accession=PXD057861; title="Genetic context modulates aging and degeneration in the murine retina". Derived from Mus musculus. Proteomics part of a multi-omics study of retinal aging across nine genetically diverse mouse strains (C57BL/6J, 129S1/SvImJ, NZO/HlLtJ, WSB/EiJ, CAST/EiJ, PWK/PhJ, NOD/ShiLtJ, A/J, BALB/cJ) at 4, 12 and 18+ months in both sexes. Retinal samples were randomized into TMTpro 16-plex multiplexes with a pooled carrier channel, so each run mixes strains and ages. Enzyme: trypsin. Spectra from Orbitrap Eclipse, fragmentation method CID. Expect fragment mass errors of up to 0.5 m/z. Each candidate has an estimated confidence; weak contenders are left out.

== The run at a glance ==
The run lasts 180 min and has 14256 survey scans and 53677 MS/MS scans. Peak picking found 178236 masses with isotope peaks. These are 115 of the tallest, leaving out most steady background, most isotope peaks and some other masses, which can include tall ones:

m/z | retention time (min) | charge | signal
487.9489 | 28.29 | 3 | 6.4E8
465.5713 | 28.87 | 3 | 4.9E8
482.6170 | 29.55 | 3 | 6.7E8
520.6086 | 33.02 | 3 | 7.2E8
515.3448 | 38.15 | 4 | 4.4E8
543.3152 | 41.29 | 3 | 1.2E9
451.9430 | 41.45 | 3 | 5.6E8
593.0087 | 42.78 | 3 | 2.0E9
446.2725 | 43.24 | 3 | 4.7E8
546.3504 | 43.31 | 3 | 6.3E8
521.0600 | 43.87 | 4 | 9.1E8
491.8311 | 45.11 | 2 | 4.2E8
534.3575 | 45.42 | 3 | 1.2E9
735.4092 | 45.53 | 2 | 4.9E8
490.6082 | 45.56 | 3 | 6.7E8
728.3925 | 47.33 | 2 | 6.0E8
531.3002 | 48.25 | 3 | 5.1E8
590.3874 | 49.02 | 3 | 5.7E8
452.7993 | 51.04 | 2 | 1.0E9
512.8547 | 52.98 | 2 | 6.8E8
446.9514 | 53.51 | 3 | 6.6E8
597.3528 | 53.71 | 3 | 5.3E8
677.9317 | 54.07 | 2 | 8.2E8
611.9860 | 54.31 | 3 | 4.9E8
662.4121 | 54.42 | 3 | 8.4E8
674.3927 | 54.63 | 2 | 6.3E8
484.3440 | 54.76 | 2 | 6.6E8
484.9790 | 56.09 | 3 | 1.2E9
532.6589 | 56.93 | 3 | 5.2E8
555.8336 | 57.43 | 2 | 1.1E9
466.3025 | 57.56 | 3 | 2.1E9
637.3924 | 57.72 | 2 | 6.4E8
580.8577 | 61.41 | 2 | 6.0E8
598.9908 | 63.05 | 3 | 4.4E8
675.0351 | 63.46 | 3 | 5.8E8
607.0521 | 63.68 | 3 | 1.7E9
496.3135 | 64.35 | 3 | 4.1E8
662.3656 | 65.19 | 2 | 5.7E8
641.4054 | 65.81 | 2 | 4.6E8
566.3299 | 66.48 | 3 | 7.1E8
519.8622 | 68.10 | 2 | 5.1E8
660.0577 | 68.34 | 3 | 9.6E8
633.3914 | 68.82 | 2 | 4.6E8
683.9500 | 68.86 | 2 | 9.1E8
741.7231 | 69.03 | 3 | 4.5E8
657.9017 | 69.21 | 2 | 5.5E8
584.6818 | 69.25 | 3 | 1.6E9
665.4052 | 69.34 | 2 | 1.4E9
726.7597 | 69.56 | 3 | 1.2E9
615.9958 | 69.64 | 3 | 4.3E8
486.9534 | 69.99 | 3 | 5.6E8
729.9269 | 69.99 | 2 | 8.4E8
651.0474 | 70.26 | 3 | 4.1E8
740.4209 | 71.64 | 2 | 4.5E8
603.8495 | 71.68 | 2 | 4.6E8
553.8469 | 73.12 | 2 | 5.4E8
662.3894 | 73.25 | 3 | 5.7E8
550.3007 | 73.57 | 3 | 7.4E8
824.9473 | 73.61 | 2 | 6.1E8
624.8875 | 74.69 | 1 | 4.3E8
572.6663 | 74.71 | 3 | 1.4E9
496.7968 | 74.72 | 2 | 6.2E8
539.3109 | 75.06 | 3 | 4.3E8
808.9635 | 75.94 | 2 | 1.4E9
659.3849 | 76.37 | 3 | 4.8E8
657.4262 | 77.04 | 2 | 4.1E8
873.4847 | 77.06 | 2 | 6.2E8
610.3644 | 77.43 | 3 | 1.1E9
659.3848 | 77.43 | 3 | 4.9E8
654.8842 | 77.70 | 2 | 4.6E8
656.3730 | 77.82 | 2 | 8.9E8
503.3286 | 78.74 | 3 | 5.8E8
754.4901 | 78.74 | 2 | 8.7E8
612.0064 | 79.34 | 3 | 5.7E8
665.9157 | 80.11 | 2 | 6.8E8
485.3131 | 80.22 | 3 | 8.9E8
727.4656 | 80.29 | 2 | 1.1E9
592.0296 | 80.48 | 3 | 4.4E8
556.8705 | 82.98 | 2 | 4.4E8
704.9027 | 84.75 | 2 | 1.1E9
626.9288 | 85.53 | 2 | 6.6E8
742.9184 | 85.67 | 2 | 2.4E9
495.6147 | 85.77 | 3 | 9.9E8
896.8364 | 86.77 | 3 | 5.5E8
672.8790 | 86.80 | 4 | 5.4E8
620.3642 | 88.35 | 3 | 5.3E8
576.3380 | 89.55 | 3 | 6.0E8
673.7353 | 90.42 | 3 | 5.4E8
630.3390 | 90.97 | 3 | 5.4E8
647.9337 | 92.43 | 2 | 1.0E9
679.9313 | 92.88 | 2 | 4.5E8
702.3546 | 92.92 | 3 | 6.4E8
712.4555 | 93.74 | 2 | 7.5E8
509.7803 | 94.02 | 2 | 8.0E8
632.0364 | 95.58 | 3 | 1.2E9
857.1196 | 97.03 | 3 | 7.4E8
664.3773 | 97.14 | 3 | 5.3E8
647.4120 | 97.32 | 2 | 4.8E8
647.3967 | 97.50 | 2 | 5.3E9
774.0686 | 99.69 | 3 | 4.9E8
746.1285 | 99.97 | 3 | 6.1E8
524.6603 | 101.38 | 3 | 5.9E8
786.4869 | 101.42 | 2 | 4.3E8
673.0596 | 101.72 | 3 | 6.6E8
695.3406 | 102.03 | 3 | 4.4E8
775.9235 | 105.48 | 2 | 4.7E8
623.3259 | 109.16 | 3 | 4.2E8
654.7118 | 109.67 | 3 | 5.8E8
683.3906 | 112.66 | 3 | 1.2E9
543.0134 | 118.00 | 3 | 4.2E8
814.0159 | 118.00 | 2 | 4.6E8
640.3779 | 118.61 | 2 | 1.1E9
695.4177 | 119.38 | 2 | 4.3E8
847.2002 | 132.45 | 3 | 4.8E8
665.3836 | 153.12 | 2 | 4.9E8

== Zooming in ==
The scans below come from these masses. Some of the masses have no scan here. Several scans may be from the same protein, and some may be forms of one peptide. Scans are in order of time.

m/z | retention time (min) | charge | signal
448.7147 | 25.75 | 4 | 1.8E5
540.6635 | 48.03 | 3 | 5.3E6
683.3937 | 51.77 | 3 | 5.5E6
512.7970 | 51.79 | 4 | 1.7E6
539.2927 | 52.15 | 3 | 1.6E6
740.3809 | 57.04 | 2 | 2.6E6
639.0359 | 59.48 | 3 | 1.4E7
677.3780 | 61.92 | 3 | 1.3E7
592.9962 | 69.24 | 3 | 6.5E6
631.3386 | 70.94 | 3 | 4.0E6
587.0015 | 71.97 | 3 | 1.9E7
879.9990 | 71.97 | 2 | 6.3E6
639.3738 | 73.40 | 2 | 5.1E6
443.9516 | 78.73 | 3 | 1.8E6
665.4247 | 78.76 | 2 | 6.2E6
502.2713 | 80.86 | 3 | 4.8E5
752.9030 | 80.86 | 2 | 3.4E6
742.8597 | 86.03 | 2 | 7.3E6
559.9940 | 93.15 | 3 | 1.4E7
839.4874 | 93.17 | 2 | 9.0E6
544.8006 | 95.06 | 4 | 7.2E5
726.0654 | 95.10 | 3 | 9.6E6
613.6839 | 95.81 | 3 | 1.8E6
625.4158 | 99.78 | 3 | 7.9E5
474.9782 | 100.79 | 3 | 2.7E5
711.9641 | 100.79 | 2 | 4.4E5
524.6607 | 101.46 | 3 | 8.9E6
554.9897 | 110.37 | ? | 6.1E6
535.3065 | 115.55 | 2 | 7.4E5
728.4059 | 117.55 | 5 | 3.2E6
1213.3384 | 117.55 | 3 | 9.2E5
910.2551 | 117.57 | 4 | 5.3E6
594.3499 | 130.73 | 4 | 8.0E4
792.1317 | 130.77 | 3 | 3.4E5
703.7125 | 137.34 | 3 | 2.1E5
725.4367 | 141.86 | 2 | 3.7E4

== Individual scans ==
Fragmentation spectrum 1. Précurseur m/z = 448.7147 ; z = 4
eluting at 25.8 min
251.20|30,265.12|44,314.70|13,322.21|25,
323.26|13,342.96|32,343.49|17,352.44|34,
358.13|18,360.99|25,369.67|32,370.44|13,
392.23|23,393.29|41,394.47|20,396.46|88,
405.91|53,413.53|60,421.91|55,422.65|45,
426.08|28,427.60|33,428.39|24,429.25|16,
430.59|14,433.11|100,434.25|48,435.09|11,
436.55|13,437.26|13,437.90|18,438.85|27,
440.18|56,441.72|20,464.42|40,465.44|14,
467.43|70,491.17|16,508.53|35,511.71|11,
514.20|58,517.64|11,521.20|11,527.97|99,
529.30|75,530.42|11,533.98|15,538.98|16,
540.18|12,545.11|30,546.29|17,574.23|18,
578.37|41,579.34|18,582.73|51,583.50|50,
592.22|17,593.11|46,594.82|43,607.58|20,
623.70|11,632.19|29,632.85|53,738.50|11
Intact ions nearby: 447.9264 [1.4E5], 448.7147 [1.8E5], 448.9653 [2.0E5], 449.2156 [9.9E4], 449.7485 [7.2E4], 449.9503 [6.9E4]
Fragment annotation: 527.97 = b6++, 529.30 = b2, 582.73 = y9++, 578.37 = y5, 393.29 = y3, 464.42 = y4, 369.67 = y6++, 322.21 = y2, 392.23 = b1, 579.34 = y5 isotope, 465.44 = y4 isotope, 314.70 = b3++, 738.50 = y6, 530.42 = b2 isotope
Proposed peptide: [TMTpro]-SHVC[Carbamidomethyl]EHC[Carbamidomethyl]NAAFR
Confidence: confident
Runners-up: none

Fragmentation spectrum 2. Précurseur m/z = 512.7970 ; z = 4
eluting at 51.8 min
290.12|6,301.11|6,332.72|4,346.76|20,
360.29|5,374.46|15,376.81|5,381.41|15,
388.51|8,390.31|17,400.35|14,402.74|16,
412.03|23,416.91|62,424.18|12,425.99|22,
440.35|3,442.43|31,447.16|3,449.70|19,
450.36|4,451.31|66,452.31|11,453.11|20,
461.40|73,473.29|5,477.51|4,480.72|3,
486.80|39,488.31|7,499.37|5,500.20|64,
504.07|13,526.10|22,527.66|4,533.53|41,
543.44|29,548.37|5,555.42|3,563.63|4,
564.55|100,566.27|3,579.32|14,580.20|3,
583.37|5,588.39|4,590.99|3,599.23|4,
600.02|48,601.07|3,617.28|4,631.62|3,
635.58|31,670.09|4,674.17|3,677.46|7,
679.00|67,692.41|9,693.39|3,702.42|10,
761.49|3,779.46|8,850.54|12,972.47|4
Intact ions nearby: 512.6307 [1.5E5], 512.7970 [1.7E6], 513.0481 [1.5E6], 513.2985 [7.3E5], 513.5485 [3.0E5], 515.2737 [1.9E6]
Fragment annotation: 564.55 = y4++, 461.40 = b6++, 679.00 = y7++, 451.31 = y1, 416.91 = b5-H2O++, 600.02 = y5++, 442.43 = y2++, 635.58 = y6++, 526.10 = b7++, 425.99 = b5++, 453.11 = y7+++, 346.76 = b3++, 390.31 = b4++, 579.32 = b2, 400.35 = y5+++, 424.18 = y6+++, 850.54 = b5, 452.31 = y1 isotope, 692.41 = b3, 779.46 = b4, 583.37 = b8++, 580.20 = b2 isotope, 761.49 = b4-H2O, 693.39 = b3 isotope
Proposed peptide: [TMTpro]-NC[Carbamidomethyl]LSAAEDK[TMTpro]K[TMTpro]
Confidence: confident
Runners-up: none

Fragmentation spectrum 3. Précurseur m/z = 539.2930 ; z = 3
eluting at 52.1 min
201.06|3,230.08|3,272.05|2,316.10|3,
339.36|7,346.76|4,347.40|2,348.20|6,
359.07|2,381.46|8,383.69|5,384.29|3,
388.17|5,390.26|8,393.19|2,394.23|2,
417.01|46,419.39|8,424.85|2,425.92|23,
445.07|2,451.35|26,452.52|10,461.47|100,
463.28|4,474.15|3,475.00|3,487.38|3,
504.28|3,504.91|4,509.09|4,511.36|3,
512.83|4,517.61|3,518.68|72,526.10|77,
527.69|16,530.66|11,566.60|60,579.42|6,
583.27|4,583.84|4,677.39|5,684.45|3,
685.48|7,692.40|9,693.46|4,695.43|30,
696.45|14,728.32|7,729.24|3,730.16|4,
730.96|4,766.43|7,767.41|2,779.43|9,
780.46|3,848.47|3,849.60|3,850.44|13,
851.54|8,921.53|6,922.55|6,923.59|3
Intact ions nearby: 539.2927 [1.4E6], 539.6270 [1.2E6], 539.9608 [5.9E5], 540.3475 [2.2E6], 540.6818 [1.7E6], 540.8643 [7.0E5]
Relative to scan 2, this peptide measures about 432.30 Da lighter. Recurring here: scan 2's b4, b4++, b5, b5++, b6++, b7++, b8++ and y1.
Fragment annotation: 461.47 = b6++, 526.10 = b7++, 566.60 = y2, 417.01 = b5-H2O++, 695.43 = y3, 451.35 = y1, 425.92 = b5++, 696.45 = y3 isotope, 850.44 = b5, 452.52 = y1 isotope, 779.43 = b4, 692.40 = b3, 390.26 = b4++, 851.54 = b5 isotope, 766.43 = y4, 921.53 = b6, 579.42 = b2, 677.39 = y3-H2O, 583.27 = b8++, 693.46 = b3 isotope, 780.46 = b4 isotope, 767.41 = y4 isotope
Proposed peptide: [TMTpro]-NC[Carbamidomethyl]LSAAEDK[TMTpro]
Confidence: confident
Runners-up: none

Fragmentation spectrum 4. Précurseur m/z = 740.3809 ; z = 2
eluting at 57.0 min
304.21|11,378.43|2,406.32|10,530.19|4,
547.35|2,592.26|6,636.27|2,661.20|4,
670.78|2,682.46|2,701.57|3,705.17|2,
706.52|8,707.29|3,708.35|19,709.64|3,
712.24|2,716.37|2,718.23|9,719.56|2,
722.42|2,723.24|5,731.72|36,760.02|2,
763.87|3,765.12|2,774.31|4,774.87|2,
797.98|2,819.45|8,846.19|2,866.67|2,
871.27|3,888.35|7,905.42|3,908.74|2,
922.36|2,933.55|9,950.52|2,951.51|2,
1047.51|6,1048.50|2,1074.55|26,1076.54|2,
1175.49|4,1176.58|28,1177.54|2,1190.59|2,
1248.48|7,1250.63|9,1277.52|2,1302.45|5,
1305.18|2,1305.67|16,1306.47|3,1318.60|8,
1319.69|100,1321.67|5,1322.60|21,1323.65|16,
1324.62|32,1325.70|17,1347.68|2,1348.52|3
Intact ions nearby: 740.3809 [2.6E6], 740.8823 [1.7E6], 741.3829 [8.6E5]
Fragment annotation: 731.72 = precursor-H2O++, 1176.58 = b7, 1074.55 = y8, 1305.67 = b8, 304.21 = y2, 406.32 = b1, 933.55 = b5, 819.45 = b4, 706.52 = b3, 888.35 = y7, 592.26 = b2, 1047.51 = b6, 661.20 = y5, 774.31 = y6, 530.19 = y4-NH3, 547.35 = y4, 1177.54 = b7 isotope, 1048.50 = b6 isotope
Proposed peptide: [TMTpro]-TWNLNNEER
Confidence: confident
Runners-up: none

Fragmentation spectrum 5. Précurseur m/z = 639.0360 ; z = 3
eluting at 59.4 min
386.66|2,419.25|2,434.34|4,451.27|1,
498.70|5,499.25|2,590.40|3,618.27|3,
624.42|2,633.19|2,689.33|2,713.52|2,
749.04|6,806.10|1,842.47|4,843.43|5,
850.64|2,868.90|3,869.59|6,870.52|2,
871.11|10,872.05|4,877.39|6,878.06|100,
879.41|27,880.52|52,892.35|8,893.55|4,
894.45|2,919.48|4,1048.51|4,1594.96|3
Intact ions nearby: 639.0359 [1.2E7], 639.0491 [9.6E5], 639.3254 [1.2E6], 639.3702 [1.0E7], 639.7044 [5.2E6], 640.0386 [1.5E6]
Fragment annotation: 871.11 = b11++, 749.04 = y11++, 498.70 = y5++, 434.34 = y4++, 919.48 = b7, 1048.51 = b8, 618.27 = b4, 419.25 = b1, 689.33 = b5
Proposed peptide: [TMTpro]-NAGAATEEFIK[TMTpro]R
Confidence: fairly confident
Runners-up: none

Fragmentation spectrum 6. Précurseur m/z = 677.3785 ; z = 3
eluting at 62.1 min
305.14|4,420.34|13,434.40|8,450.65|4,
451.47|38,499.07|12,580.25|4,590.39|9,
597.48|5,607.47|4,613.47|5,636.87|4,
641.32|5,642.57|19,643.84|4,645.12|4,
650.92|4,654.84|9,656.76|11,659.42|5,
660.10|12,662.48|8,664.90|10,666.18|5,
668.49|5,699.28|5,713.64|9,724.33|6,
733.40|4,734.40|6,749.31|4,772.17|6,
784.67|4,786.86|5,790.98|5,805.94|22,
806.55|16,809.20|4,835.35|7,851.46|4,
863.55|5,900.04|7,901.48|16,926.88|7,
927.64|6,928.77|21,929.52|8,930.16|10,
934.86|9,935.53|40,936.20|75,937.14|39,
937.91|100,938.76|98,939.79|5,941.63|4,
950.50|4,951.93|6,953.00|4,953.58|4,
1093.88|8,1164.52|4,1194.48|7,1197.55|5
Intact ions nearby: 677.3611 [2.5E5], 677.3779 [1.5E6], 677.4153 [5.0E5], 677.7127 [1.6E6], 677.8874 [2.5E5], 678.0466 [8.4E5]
Compared with scan 5, this peptide measures about 115.03 Da heavier. Recurring here: scan 5's y4++ and y5++. Shifted by that mass, divided by the ion's charge: that scan's b4 to 733.40 (b5 here), b11++ to 928.77 (b12++ here).
Fragment annotation: 805.94 = y12++, 928.77 = b12++, 420.34 = b1, 499.07 = y5++, 590.39 = y2-NH3, 713.64 = y10++, 434.40 = y4++, 662.48 = b4, 607.47 = y2, 733.40 = b5
Proposed peptide: [TMTpro]-DNAGAATEEFIK[TMTpro]R
Confidence: fairly confident
Runners-up: none

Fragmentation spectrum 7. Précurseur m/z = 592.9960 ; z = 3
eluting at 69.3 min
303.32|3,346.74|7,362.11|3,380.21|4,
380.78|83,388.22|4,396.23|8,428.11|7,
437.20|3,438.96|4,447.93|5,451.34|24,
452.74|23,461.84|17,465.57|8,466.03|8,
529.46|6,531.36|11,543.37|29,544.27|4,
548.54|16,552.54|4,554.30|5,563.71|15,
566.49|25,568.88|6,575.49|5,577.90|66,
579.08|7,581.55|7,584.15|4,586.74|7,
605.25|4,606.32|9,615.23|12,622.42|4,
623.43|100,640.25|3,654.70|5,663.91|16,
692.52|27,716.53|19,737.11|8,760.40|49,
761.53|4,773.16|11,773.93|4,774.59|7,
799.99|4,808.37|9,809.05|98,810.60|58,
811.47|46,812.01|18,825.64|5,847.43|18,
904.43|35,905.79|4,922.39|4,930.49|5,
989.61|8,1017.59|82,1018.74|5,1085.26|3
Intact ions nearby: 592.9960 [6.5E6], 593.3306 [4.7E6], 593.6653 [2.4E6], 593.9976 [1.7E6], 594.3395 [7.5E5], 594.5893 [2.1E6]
Fragment annotation: 623.43 = y3, 380.78 = y4++, 1017.59 = b7, 577.90 = b8++, 760.40 = y4, 904.43 = b6, 566.49 = y2, 451.34 = y1, 452.74 = b6++, 716.53 = b4, 847.43 = b5, 548.54 = b2 or y2-H2O, 663.91 = b10++, 615.23 = y9++, 531.36 = y7++, 465.57 = y6++, 1018.74 = b7 isotope, 930.49 = y6, 761.53 = y4 isotope, 437.20 = y5++
Proposed peptide: [TMTpro]-GWPAMGIHGDK[TMTpro]
Confidence: confident
Runners-up: none

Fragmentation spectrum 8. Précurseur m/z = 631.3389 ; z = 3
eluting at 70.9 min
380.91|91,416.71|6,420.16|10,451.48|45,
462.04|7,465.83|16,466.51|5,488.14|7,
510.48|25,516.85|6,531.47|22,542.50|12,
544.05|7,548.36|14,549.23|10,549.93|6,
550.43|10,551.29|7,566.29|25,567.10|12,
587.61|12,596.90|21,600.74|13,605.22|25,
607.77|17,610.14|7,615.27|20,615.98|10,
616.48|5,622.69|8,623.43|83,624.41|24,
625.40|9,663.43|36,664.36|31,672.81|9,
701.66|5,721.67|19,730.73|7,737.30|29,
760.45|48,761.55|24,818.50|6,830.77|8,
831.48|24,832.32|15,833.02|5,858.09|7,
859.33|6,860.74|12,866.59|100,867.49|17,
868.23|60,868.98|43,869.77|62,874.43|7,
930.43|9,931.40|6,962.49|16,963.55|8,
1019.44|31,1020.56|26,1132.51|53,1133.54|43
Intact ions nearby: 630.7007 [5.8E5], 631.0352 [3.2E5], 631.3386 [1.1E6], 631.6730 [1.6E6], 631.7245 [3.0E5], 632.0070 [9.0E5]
Against scan 7, this peptide measures about 115.03 Da heavier. The peaks in common include scan 7's y1, y2, y3, y6, y6++, y7++ and y9++. Shifted by that mass, divided by the ion's charge: scan 7's b4 to 831.48 (b5 here), b5 to 962.49 (b6 here), b6 to 1019.44 (b7 here), b6++ to 510.48 (b7++ here), b10++ to 721.67 (b11++ here).
Fragment annotation: 380.91 = y4++ or b4++, 623.43 = y3, 1132.51 = b8 or y8, 760.45 = y4 or b4, 451.48 = y1, 663.43 = b3, 1019.44 = b7, 737.30 = y11++, 510.48 = b7++, 566.29 = y2, 624.41 = y3 isotope, 831.48 = b5, 531.47 = y7++, 615.27 = y9++, 721.67 = b11++, 962.49 = b6, 465.83 = y6++, 832.32 = b5 isotope, 548.36 = y2-H2O, 420.16 = b1, 930.43 = y6, 963.55 = b6 isotope, 931.40 = y6 isotope
Proposed peptide: [TMTpro]-DGWPAMGIHGDK[TMTpro]
Confidence: confident
Runners-up: none

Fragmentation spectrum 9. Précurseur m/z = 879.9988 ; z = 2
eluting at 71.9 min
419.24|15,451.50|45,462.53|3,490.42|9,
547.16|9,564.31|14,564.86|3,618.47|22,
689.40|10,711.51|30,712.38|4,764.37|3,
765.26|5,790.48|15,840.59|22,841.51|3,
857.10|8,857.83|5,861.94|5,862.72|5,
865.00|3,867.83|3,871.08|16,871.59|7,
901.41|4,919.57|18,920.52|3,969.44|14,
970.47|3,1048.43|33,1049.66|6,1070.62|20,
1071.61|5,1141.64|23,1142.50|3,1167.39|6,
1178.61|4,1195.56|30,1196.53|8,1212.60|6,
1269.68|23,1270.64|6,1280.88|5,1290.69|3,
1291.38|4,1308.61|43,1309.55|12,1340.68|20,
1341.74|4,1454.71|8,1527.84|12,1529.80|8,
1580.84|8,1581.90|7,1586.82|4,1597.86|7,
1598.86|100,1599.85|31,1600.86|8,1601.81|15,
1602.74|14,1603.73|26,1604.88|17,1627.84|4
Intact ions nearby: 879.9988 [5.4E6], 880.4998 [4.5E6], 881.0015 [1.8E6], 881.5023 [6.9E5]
Relative to scan 5, this peptide measures about 156.10 Da lighter. Shared peaks include that scan's b1, b4, b5, b7 and b8.
Fragment annotation: 451.50 = y1, 1308.61 = b10, 1048.43 = b8, 1195.56 = b9, 711.51 = y3, 1269.68 = y9, 1141.64 = y7, 618.47 = b4, 840.59 = y4, 1340.68 = y10, 1070.62 = y6, 919.57 = b7, 871.08 = precursor-H2O++, 419.24 = b1, 790.48 = b6, 564.31 = y2, 969.44 = y5, 1309.55 = b10 isotope, 689.40 = b5, 490.42 = b2, 547.16 = b3, 1196.53 = b9 isotope, 1212.60 = y8, 1270.64 = y9 isotope, 1071.61 = y6 isotope, 901.41 = b7-H2O, 1178.61 = b9-NH3, 712.38 = y3 isotope, 1341.74 = y10 isotope, 920.52 = b7 isotope, 1142.50 = y7 isotope, 841.51 = y4 isotope, 970.47 = y5 isotope, 1290.69 = b10-H2O
Proposed peptide: [TMTpro]-NAGAATEEFIK[TMTpro]
Confidence: confident
Runners-up: none

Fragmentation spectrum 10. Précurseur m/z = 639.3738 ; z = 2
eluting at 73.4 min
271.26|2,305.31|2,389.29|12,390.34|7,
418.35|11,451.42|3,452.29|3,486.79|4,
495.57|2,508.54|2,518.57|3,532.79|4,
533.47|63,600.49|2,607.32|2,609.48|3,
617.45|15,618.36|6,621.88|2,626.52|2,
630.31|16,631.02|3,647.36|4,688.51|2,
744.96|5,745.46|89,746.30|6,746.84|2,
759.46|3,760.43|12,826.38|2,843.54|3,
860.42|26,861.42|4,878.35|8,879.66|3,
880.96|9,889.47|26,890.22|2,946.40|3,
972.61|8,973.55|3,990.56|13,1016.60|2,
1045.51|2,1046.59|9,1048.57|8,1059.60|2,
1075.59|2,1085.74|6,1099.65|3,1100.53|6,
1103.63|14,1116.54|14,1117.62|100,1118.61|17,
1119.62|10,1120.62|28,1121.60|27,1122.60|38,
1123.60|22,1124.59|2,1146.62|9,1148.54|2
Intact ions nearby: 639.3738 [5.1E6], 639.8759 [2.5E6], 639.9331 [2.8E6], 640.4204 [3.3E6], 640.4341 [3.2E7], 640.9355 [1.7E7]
Fragment annotation: 745.46 = y7, 533.47 = b2, 860.42 = y8, 889.47 = b6, 630.31 = precursor-H2O++, 1103.63 = b8, 990.56 = b7, 389.29 = y3, 760.43 = b5, 418.35 = b1, 972.61 = b7-H2O, 1085.74 = b8-H2O, 746.30 = y7 isotope, 647.36 = b4, 861.42 = y8 isotope, 973.55 = b7-H2O isotope
Proposed peptide: [TMTpro]-IDGGLETLR
Confidence: confident
Runners-up: none

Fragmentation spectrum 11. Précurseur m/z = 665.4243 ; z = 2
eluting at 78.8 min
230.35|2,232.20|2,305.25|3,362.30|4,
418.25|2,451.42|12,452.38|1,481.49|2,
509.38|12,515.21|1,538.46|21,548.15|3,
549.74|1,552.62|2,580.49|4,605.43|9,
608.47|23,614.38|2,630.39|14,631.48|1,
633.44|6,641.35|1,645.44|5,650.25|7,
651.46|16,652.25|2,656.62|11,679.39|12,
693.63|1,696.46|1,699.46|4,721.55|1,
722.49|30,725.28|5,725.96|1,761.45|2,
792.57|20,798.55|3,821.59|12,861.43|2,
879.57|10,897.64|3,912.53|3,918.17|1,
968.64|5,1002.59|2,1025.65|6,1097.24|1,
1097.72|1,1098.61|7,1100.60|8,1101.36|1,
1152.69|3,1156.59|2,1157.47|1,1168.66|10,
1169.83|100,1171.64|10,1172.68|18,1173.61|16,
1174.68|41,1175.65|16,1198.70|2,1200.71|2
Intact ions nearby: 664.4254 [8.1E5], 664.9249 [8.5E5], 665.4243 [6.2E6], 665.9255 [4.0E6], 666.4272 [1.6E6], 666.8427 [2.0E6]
Fragment annotation: 722.49 = y4, 608.47 = b3, 538.46 = y2, 792.57 = b5, 651.46 = y3, 509.38 = b2, 451.42 = y1, 679.39 = b4, 821.59 = y5, 656.62 = precursor-H2O++, 879.57 = b6, 633.44 = y3-H2O, 968.64 = y6, 362.30 = b1, 580.49 = a3, 452.38 = y1 isotope
Proposed peptide: [TMTpro]-GFVALSK[TMTpro]
Confidence: confident
Runners-up: none

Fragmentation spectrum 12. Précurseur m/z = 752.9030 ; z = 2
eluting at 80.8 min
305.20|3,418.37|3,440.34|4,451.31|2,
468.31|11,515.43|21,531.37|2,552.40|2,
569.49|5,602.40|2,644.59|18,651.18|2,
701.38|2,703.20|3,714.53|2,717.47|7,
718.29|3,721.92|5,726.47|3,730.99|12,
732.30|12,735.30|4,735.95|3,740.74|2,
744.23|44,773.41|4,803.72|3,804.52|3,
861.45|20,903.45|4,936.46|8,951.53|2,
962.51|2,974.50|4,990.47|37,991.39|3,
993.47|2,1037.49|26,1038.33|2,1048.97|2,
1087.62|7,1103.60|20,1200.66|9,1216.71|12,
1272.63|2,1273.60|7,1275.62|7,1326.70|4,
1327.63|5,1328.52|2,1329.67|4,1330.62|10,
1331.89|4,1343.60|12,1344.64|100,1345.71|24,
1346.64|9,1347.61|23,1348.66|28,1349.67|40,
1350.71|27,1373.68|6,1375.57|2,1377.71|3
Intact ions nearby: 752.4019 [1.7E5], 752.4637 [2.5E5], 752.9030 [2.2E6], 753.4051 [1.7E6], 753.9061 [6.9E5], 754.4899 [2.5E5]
Fragment annotation: 744.23 = precursor-H2O++, 990.47 = b5, 1037.49 = y8, 515.43 = y4, 1103.60 = b6, 861.45 = b4, 644.59 = y5, 732.30 = b3, 1216.71 = b7, 468.31 = b1, 1330.62 = b8, 936.46 = y7, 569.49 = b2, 773.41 = y6, 440.34 = a1, 991.39 = b5 isotope, 714.53 = b3-H2O, 962.51 = a5, 1038.33 = y8 isotope
Proposed peptide: [TMTpro]-YTYEELLNR
Confidence: confident
Runners-up: none

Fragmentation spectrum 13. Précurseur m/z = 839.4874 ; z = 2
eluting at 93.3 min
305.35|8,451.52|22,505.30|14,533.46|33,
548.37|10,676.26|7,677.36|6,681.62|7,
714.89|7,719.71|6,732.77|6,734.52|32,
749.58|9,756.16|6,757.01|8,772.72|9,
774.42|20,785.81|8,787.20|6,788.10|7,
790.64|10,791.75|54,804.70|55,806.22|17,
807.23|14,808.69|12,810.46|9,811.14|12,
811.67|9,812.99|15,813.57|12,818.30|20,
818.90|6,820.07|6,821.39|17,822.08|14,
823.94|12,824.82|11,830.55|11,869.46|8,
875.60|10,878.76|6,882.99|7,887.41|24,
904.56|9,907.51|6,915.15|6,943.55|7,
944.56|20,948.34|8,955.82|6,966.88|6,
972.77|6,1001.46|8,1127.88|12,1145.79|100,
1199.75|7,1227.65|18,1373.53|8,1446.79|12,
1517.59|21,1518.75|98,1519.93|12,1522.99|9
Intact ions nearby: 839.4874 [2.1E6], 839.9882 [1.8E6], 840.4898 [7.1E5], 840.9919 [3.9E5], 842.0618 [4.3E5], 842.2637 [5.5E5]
Fragment annotation: 1145.79 = y8, 791.75 = y4, 533.46 = b2, 734.52 = y3, 887.41 = b6, 451.52 = y1, 944.56 = b7, 774.42 = b5, 1227.65 = b9, 505.30 = a2, 830.55 = precursor-H2O++, 904.56 = y5, 869.46 = b6-H2O, 1199.75 = a9
Proposed peptide: [TMTpro]-PMPGSLGPWK[TMTpro]
Confidence: confident
Runners-up: none

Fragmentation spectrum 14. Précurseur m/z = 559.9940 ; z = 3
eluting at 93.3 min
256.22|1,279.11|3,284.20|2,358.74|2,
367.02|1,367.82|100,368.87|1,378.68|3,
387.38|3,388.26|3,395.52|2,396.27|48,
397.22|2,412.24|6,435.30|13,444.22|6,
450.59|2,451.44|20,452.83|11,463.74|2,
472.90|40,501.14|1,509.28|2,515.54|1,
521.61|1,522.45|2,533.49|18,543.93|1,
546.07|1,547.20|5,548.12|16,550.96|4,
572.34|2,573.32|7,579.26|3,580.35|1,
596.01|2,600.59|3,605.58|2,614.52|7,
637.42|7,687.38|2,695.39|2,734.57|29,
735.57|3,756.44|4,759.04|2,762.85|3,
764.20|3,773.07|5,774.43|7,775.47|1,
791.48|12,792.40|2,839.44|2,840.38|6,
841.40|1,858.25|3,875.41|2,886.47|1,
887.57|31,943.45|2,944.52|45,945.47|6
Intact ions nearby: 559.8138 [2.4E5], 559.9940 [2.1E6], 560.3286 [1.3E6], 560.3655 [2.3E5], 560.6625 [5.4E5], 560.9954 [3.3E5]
Same neutral mass as scan 13, in a different charge state and at about the same time. Recurring here: that scan's b2, b5, b6, b7, y1, y3 and y4.
Fragment annotation: 367.82 = y3++, 396.27 = y4++, 944.52 = b7, 472.90 = b7++, 887.57 = b6, 734.57 = y3, 451.44 = y1, 533.49 = b2, 435.30 = b6-H2O++, 791.48 = y4, 452.83 = y5++, 774.43 = b5, 573.32 = y8++, 614.52 = b9++, 637.42 = y2, 945.47 = b7 isotope, 756.44 = b5-H2O, 735.57 = y3 isotope, 792.40 = y4 isotope, 775.47 = b5 isotope
Proposed peptide: [TMTpro]-PMPGSLGPWK[TMTpro]
Confidence: confident
Runners-up: none

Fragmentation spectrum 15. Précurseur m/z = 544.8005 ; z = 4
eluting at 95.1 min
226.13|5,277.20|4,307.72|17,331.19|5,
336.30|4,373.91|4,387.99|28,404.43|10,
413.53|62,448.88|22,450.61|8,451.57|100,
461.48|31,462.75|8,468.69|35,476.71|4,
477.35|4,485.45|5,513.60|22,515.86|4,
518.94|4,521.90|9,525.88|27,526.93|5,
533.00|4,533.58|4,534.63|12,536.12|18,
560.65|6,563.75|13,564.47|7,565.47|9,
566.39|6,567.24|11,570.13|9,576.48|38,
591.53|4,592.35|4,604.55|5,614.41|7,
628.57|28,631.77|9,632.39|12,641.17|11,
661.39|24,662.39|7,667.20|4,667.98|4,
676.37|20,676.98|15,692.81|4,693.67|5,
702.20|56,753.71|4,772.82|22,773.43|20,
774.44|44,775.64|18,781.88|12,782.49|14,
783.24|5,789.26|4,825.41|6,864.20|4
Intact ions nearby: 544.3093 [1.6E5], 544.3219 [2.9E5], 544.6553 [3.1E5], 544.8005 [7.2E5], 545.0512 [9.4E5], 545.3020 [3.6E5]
Fragment annotation: 451.57 = y1, 413.53 = y5++, 702.20 = y10++, 774.44 = b5, 576.48 = b8++ or a3, 461.48 = b6++, 628.57 = y9++, 525.88 = b7++, 661.39 = b4, 513.60 = y7++, 448.88 = y6++, 676.37 = b10++, 775.64 = b5 isotope, 307.72 = y2++, 563.75 = y8++, 781.88 = b13++, 641.17 = b9++, 404.43 = b1, 614.41 = y2, 662.39 = b4 isotope, 825.41 = y5, 604.55 = b3
Proposed peptide: [TMTpro]-VAEGIFETEAPGGYK[TMTpro]
Confidence: confident
Runners-up: none

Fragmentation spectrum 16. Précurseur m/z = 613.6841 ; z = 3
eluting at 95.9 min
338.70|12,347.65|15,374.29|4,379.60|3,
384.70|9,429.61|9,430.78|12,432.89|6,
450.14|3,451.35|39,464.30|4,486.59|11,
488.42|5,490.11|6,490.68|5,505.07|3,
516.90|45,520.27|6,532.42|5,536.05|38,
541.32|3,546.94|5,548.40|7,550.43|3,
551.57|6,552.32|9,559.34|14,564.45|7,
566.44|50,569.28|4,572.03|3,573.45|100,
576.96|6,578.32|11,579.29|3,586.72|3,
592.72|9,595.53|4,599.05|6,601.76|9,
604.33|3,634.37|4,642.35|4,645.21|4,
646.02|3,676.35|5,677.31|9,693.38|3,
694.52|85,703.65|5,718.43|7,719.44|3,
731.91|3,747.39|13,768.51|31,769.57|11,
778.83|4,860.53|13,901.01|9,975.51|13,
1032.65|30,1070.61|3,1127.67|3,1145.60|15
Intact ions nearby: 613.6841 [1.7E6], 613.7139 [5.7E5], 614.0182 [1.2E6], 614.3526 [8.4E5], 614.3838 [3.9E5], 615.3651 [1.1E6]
Fragment annotation: 573.45 = b8++, 694.52 = y3, 566.44 = y2, 516.90 = b7++, 451.35 = y1, 1032.65 = b7, 1145.60 = b8, 347.65 = y3++, 975.51 = b6, 860.53 = b5, 747.39 = b4, 430.78 = b5++, 677.31 = y3-NH3, 548.40 = y2-H2O, 432.89 = y5++, 546.94 = y7++, 676.35 = y3-H2O, 634.37 = b3, 1127.67 = b8-H2O
Proposed peptide: [TMTpro]-AEELLDGIQDK[TMTpro]
Confidence: confident
Runners-up: none

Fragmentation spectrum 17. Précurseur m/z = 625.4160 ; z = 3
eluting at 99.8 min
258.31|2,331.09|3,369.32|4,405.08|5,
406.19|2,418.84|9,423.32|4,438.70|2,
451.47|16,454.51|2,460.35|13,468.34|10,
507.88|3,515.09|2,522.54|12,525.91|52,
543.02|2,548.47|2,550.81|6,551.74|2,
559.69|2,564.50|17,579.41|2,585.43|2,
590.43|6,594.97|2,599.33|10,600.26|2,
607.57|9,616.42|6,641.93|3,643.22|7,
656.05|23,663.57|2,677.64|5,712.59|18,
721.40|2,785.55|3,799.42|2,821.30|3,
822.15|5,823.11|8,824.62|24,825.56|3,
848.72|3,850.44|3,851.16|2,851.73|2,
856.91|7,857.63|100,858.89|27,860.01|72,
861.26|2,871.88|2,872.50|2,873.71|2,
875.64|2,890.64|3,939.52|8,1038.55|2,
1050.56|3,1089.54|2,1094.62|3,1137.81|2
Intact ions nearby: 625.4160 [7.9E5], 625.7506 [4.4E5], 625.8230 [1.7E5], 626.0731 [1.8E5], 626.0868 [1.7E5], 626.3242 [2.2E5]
Fragment annotation: 525.91 = b4++, 824.62 = y4, 656.05 = b6++, 712.59 = b7++, 564.50 = y2, 451.47 = y1, 599.33 = b5++, 468.34 = b3++, 418.84 = b2++, 939.52 = y5, 677.64 = y3, 825.56 = y4 isotope, 1137.81 = y7
Proposed peptide: [TMTpro]-K[TMTpro]VVDFLLK[TMTpro]
Confidence: confident
Runners-up: none

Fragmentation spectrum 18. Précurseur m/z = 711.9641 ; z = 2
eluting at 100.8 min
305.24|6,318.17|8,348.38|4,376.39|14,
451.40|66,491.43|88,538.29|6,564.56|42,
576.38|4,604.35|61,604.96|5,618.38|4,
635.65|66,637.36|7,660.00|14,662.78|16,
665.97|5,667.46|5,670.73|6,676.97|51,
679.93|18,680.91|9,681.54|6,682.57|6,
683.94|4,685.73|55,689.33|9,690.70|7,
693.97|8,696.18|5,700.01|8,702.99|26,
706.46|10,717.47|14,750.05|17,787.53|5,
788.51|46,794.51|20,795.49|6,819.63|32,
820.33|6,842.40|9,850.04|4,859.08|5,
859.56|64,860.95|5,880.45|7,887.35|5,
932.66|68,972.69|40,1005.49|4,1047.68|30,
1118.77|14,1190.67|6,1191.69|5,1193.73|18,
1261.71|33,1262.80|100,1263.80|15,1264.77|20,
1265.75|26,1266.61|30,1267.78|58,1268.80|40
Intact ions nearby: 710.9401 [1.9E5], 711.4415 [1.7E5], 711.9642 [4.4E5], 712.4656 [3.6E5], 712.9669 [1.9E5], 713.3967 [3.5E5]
Fragment annotation: 491.43 = b2, 932.66 = y6, 451.40 = y1, 635.65 = y3, 859.56 = b6, 604.35 = b3, 788.51 = b5, 564.56 = y2, 972.69 = b7, 819.63 = y5, 1047.68 = y7, 702.99 = precursor-H2O++, 717.47 = b4, 376.39 = b1, 706.46 = y4, 576.38 = a3, 618.38 = y3-NH3, 348.38 = a1
Proposed peptide: [TMTpro]-ADIIAALK[TMTpro]
Confidence: confident
Runners-up: none

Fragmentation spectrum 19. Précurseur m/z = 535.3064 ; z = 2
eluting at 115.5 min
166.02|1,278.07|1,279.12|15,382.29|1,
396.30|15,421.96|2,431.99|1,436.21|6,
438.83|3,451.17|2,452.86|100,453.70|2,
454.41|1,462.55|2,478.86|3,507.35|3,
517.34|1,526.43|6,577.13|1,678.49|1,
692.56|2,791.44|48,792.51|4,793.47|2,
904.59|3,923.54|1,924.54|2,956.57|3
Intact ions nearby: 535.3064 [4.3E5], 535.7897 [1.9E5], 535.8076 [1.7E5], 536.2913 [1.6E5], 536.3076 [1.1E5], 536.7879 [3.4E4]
Fragment annotation: 791.44 = b5, 279.12 = y2, 526.43 = precursor-H2O++, 792.51 = b5 isotope, 904.59 = b6
Proposed peptide: [TMTpro]-C[Carbamidomethyl]IGGVIF
Confidence: fairly confident
Runners-up: none

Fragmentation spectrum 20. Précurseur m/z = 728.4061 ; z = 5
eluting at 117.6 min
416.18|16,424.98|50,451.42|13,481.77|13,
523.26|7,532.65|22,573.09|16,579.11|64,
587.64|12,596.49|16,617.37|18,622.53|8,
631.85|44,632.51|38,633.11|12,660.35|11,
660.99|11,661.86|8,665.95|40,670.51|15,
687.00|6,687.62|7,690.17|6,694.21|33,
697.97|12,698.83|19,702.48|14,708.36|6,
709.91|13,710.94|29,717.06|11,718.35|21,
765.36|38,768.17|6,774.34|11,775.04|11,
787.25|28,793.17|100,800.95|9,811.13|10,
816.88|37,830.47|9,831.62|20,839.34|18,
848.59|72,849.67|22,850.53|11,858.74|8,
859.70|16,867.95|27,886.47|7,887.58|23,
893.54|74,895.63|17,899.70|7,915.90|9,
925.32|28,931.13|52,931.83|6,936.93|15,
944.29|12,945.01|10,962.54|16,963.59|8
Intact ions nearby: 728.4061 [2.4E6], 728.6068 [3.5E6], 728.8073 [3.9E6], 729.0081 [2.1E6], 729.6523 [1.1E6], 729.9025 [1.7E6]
Fragment annotation: 793.17 = y16+++, 848.59 = y5, 424.98 = y5++, 632.51 = y3-H2O, 765.36 = b12-H2O++, 816.88 = y17+++, 849.67 = y5 isotope, 718.35 = b4, 831.62 = b5, 895.63 = b14++, 962.54 = b6, 451.42 = y1, 963.59 = b6 isotope, 886.47 = b14-H2O++
Proposed peptide: [TMTpro]-NIADLMTQAGVEELDPENK[TMTpro]IPTAQK[TMTpro]
Confidence: confident
Runners-up: none

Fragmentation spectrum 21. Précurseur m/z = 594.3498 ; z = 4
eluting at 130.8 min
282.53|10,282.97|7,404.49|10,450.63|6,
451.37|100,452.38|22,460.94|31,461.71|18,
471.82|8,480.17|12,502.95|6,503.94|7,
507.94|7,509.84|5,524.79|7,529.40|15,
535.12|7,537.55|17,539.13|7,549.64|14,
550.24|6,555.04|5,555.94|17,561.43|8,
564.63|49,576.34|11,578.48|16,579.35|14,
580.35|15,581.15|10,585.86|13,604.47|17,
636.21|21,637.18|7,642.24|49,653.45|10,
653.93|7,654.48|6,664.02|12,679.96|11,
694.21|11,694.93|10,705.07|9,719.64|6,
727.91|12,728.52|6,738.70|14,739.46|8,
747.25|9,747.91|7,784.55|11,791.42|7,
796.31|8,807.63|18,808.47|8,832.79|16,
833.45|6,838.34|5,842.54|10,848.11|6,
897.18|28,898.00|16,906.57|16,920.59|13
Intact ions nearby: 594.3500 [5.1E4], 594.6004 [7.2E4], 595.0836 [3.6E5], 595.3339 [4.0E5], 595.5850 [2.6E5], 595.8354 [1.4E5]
Fragment annotation: 451.37 = y1, 564.63 = y2, 460.94 = b5++, 897.18 = b13-H2O++, 452.38 = y1 isotope, 807.63 = b4, 738.70 = b10-H2O++, 920.59 = b5, 664.02 = y9++, 727.91 = y10++, 784.55 = y11++, 653.45 = b8++, 808.47 = b4 isotope, 282.97 = y2++
Proposed peptide: [TMTpro]-LLYLLQQETSSTELK[TMTpro]
Confidence: confident
Runners-up: none

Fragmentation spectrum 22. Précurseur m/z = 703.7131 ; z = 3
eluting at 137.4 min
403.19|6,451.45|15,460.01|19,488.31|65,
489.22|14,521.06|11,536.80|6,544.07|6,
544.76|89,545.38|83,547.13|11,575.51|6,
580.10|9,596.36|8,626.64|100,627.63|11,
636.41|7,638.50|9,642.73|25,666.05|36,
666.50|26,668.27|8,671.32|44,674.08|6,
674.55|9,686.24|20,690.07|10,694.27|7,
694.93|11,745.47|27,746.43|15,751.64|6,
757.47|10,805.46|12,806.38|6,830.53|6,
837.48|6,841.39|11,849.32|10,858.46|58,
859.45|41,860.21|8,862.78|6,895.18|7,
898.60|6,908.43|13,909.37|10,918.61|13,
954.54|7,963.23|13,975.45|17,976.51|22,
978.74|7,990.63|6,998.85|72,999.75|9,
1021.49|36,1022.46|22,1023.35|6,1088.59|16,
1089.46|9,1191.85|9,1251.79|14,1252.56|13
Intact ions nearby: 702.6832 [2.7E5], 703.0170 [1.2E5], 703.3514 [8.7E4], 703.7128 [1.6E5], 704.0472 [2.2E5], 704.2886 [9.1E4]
Fragment annotation: no ion series assigned
Proposed peptide: no confident match

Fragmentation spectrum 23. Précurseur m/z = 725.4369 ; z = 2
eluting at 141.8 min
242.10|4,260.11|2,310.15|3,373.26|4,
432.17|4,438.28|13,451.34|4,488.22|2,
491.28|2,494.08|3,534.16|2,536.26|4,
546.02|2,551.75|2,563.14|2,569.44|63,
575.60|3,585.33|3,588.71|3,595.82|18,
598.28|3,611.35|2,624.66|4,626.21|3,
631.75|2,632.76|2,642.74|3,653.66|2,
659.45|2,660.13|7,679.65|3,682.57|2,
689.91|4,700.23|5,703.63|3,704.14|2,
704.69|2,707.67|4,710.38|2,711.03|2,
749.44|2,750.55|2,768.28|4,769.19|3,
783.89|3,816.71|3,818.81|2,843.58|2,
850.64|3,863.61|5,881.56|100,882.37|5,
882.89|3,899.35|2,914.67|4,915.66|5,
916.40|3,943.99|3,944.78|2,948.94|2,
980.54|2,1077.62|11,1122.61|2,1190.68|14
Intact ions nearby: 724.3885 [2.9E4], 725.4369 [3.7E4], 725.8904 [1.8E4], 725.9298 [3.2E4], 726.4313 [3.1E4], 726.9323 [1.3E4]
Fragment annotation: 881.56 = b6, 569.44 = y5, 1190.68 = b9, 1077.62 = b8, 863.61 = b6-H2O, 882.37 = b6 isotope, 768.28 = b5, 373.26 = y3, 242.10 = y2-H2O, 916.40 = y8, 682.57 = y6, 534.16 = b3, 260.11 = y2
Proposed peptide: [TMTpro]-TGAFSIPVIQI
Confidence: confident
Runners-up: none

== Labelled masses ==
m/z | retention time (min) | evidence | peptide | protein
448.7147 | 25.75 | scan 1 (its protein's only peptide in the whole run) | [TMTpro]-SHVC[Carbamidomethyl]EHC[Carbamidomethyl]NAAFR | Znf148 (rests on one peptide)
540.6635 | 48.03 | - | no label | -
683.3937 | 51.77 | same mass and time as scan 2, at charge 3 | [TMTpro]-NC[Carbamidomethyl]LSAAEDK[TMTpro]K[TMTpro] | Macroh2a2
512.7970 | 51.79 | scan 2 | [TMTpro]-NC[Carbamidomethyl]LSAAEDK[TMTpro]K[TMTpro] | Macroh2a2
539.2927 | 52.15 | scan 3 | [TMTpro]-NC[Carbamidomethyl]LSAAEDK[TMTpro] | Macroh2a2
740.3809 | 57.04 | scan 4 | [TMTpro]-TWNLNNEER | Aipl1
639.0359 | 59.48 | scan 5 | [TMTpro]-NAGAATEEFIK[TMTpro]R | Aldoc
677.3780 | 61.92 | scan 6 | [TMTpro]-DNAGAATEEFIK[TMTpro]R | Aldoc
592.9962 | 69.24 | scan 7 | [TMTpro]-GWPAMGIHGDK[TMTpro] | Ddx5
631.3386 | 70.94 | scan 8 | [TMTpro]-DGWPAMGIHGDK[TMTpro] | Ddx5
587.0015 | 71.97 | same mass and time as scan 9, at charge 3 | [TMTpro]-NAGAATEEFIK[TMTpro] | Aldoc
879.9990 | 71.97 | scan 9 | [TMTpro]-NAGAATEEFIK[TMTpro] | Aldoc
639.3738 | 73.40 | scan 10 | [TMTpro]-IDGGLETLR | Etfb
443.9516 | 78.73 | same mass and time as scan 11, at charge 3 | [TMTpro]-GFVALSK[TMTpro] | Ddx1
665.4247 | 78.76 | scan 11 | [TMTpro]-GFVALSK[TMTpro] | Ddx1
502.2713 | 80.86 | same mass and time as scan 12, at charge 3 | [TMTpro]-YTYEELLNR | Eif2s2
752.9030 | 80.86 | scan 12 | [TMTpro]-YTYEELLNR | Eif2s2
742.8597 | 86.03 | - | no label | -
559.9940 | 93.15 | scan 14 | [TMTpro]-PMPGSLGPWK[TMTpro] | Cryba1
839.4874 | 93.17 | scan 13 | [TMTpro]-PMPGSLGPWK[TMTpro] | Cryba1
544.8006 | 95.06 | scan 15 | [TMTpro]-VAEGIFETEAPGGYK[TMTpro] | Glod4
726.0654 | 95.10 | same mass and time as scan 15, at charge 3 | [TMTpro]-VAEGIFETEAPGGYK[TMTpro] | Glod4
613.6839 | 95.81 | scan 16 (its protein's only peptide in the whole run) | [TMTpro]-AEELLDGIQDK[TMTpro] | Npl (rests on one peptide)
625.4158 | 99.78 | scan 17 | [TMTpro]-K[TMTpro]VVDFLLK[TMTpro] | Lpcat1
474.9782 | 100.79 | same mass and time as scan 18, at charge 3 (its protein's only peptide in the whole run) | [TMTpro]-ADIIAALK[TMTpro] | Tmem260 (rests on one peptide)
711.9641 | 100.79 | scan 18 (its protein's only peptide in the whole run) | [TMTpro]-ADIIAALK[TMTpro] | Tmem260 (rests on one peptide)
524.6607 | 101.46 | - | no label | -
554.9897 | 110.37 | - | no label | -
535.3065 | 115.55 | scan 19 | [TMTpro]-C[Carbamidomethyl]IGGVIF | Aldoc
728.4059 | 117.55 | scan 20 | [TMTpro]-NIADLMTQAGVEELDPENK[TMTpro]IPTAQK[TMTpro] | Hsbp1
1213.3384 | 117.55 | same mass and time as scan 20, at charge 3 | [TMTpro]-NIADLMTQAGVEELDPENK[TMTpro]IPTAQK[TMTpro] | Hsbp1
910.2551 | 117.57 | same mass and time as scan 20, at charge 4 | [TMTpro]-NIADLMTQAGVEELDPENK[TMTpro]IPTAQK[TMTpro] | Hsbp1
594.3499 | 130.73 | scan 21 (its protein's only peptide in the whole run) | [TMTpro]-LLYLLQQETSSTELK[TMTpro] | Armc8 (rests on one peptide)
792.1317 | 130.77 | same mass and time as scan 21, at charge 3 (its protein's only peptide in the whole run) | [TMTpro]-LLYLLQQETSSTELK[TMTpro] | Armc8 (rests on one peptide)
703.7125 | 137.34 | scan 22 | no label | -
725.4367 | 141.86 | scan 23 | [TMTpro]-TGAFSIPVIQI | Ddx1

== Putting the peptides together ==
- Scans 2 and 3: 2 peptides of Core histone macro-H2A.2 (Macroh2a2, Q8CCK0). These scans cover residues 296-305 of its 372 residues.
- Scans 5, 6, 9 and 19: 4 peptides of Fructose-bisphosphate aldolase C (Aldoc, P05063). These scans cover residues 73-79 and 319-331 of its 363 residues.
- Scans 7 and 8: 2 peptides of Probable ATP-dependent RNA helicase DDX5 (Ddx5, Q61656). These scans cover residues 364-375 of its 614 residues.
- Scans 11 and 23: 2 peptides of ATP-dependent RNA helicase DDX1 (Ddx1, Q91VR5). These scans cover residues 53-63 and 254-260 of its 740 residues.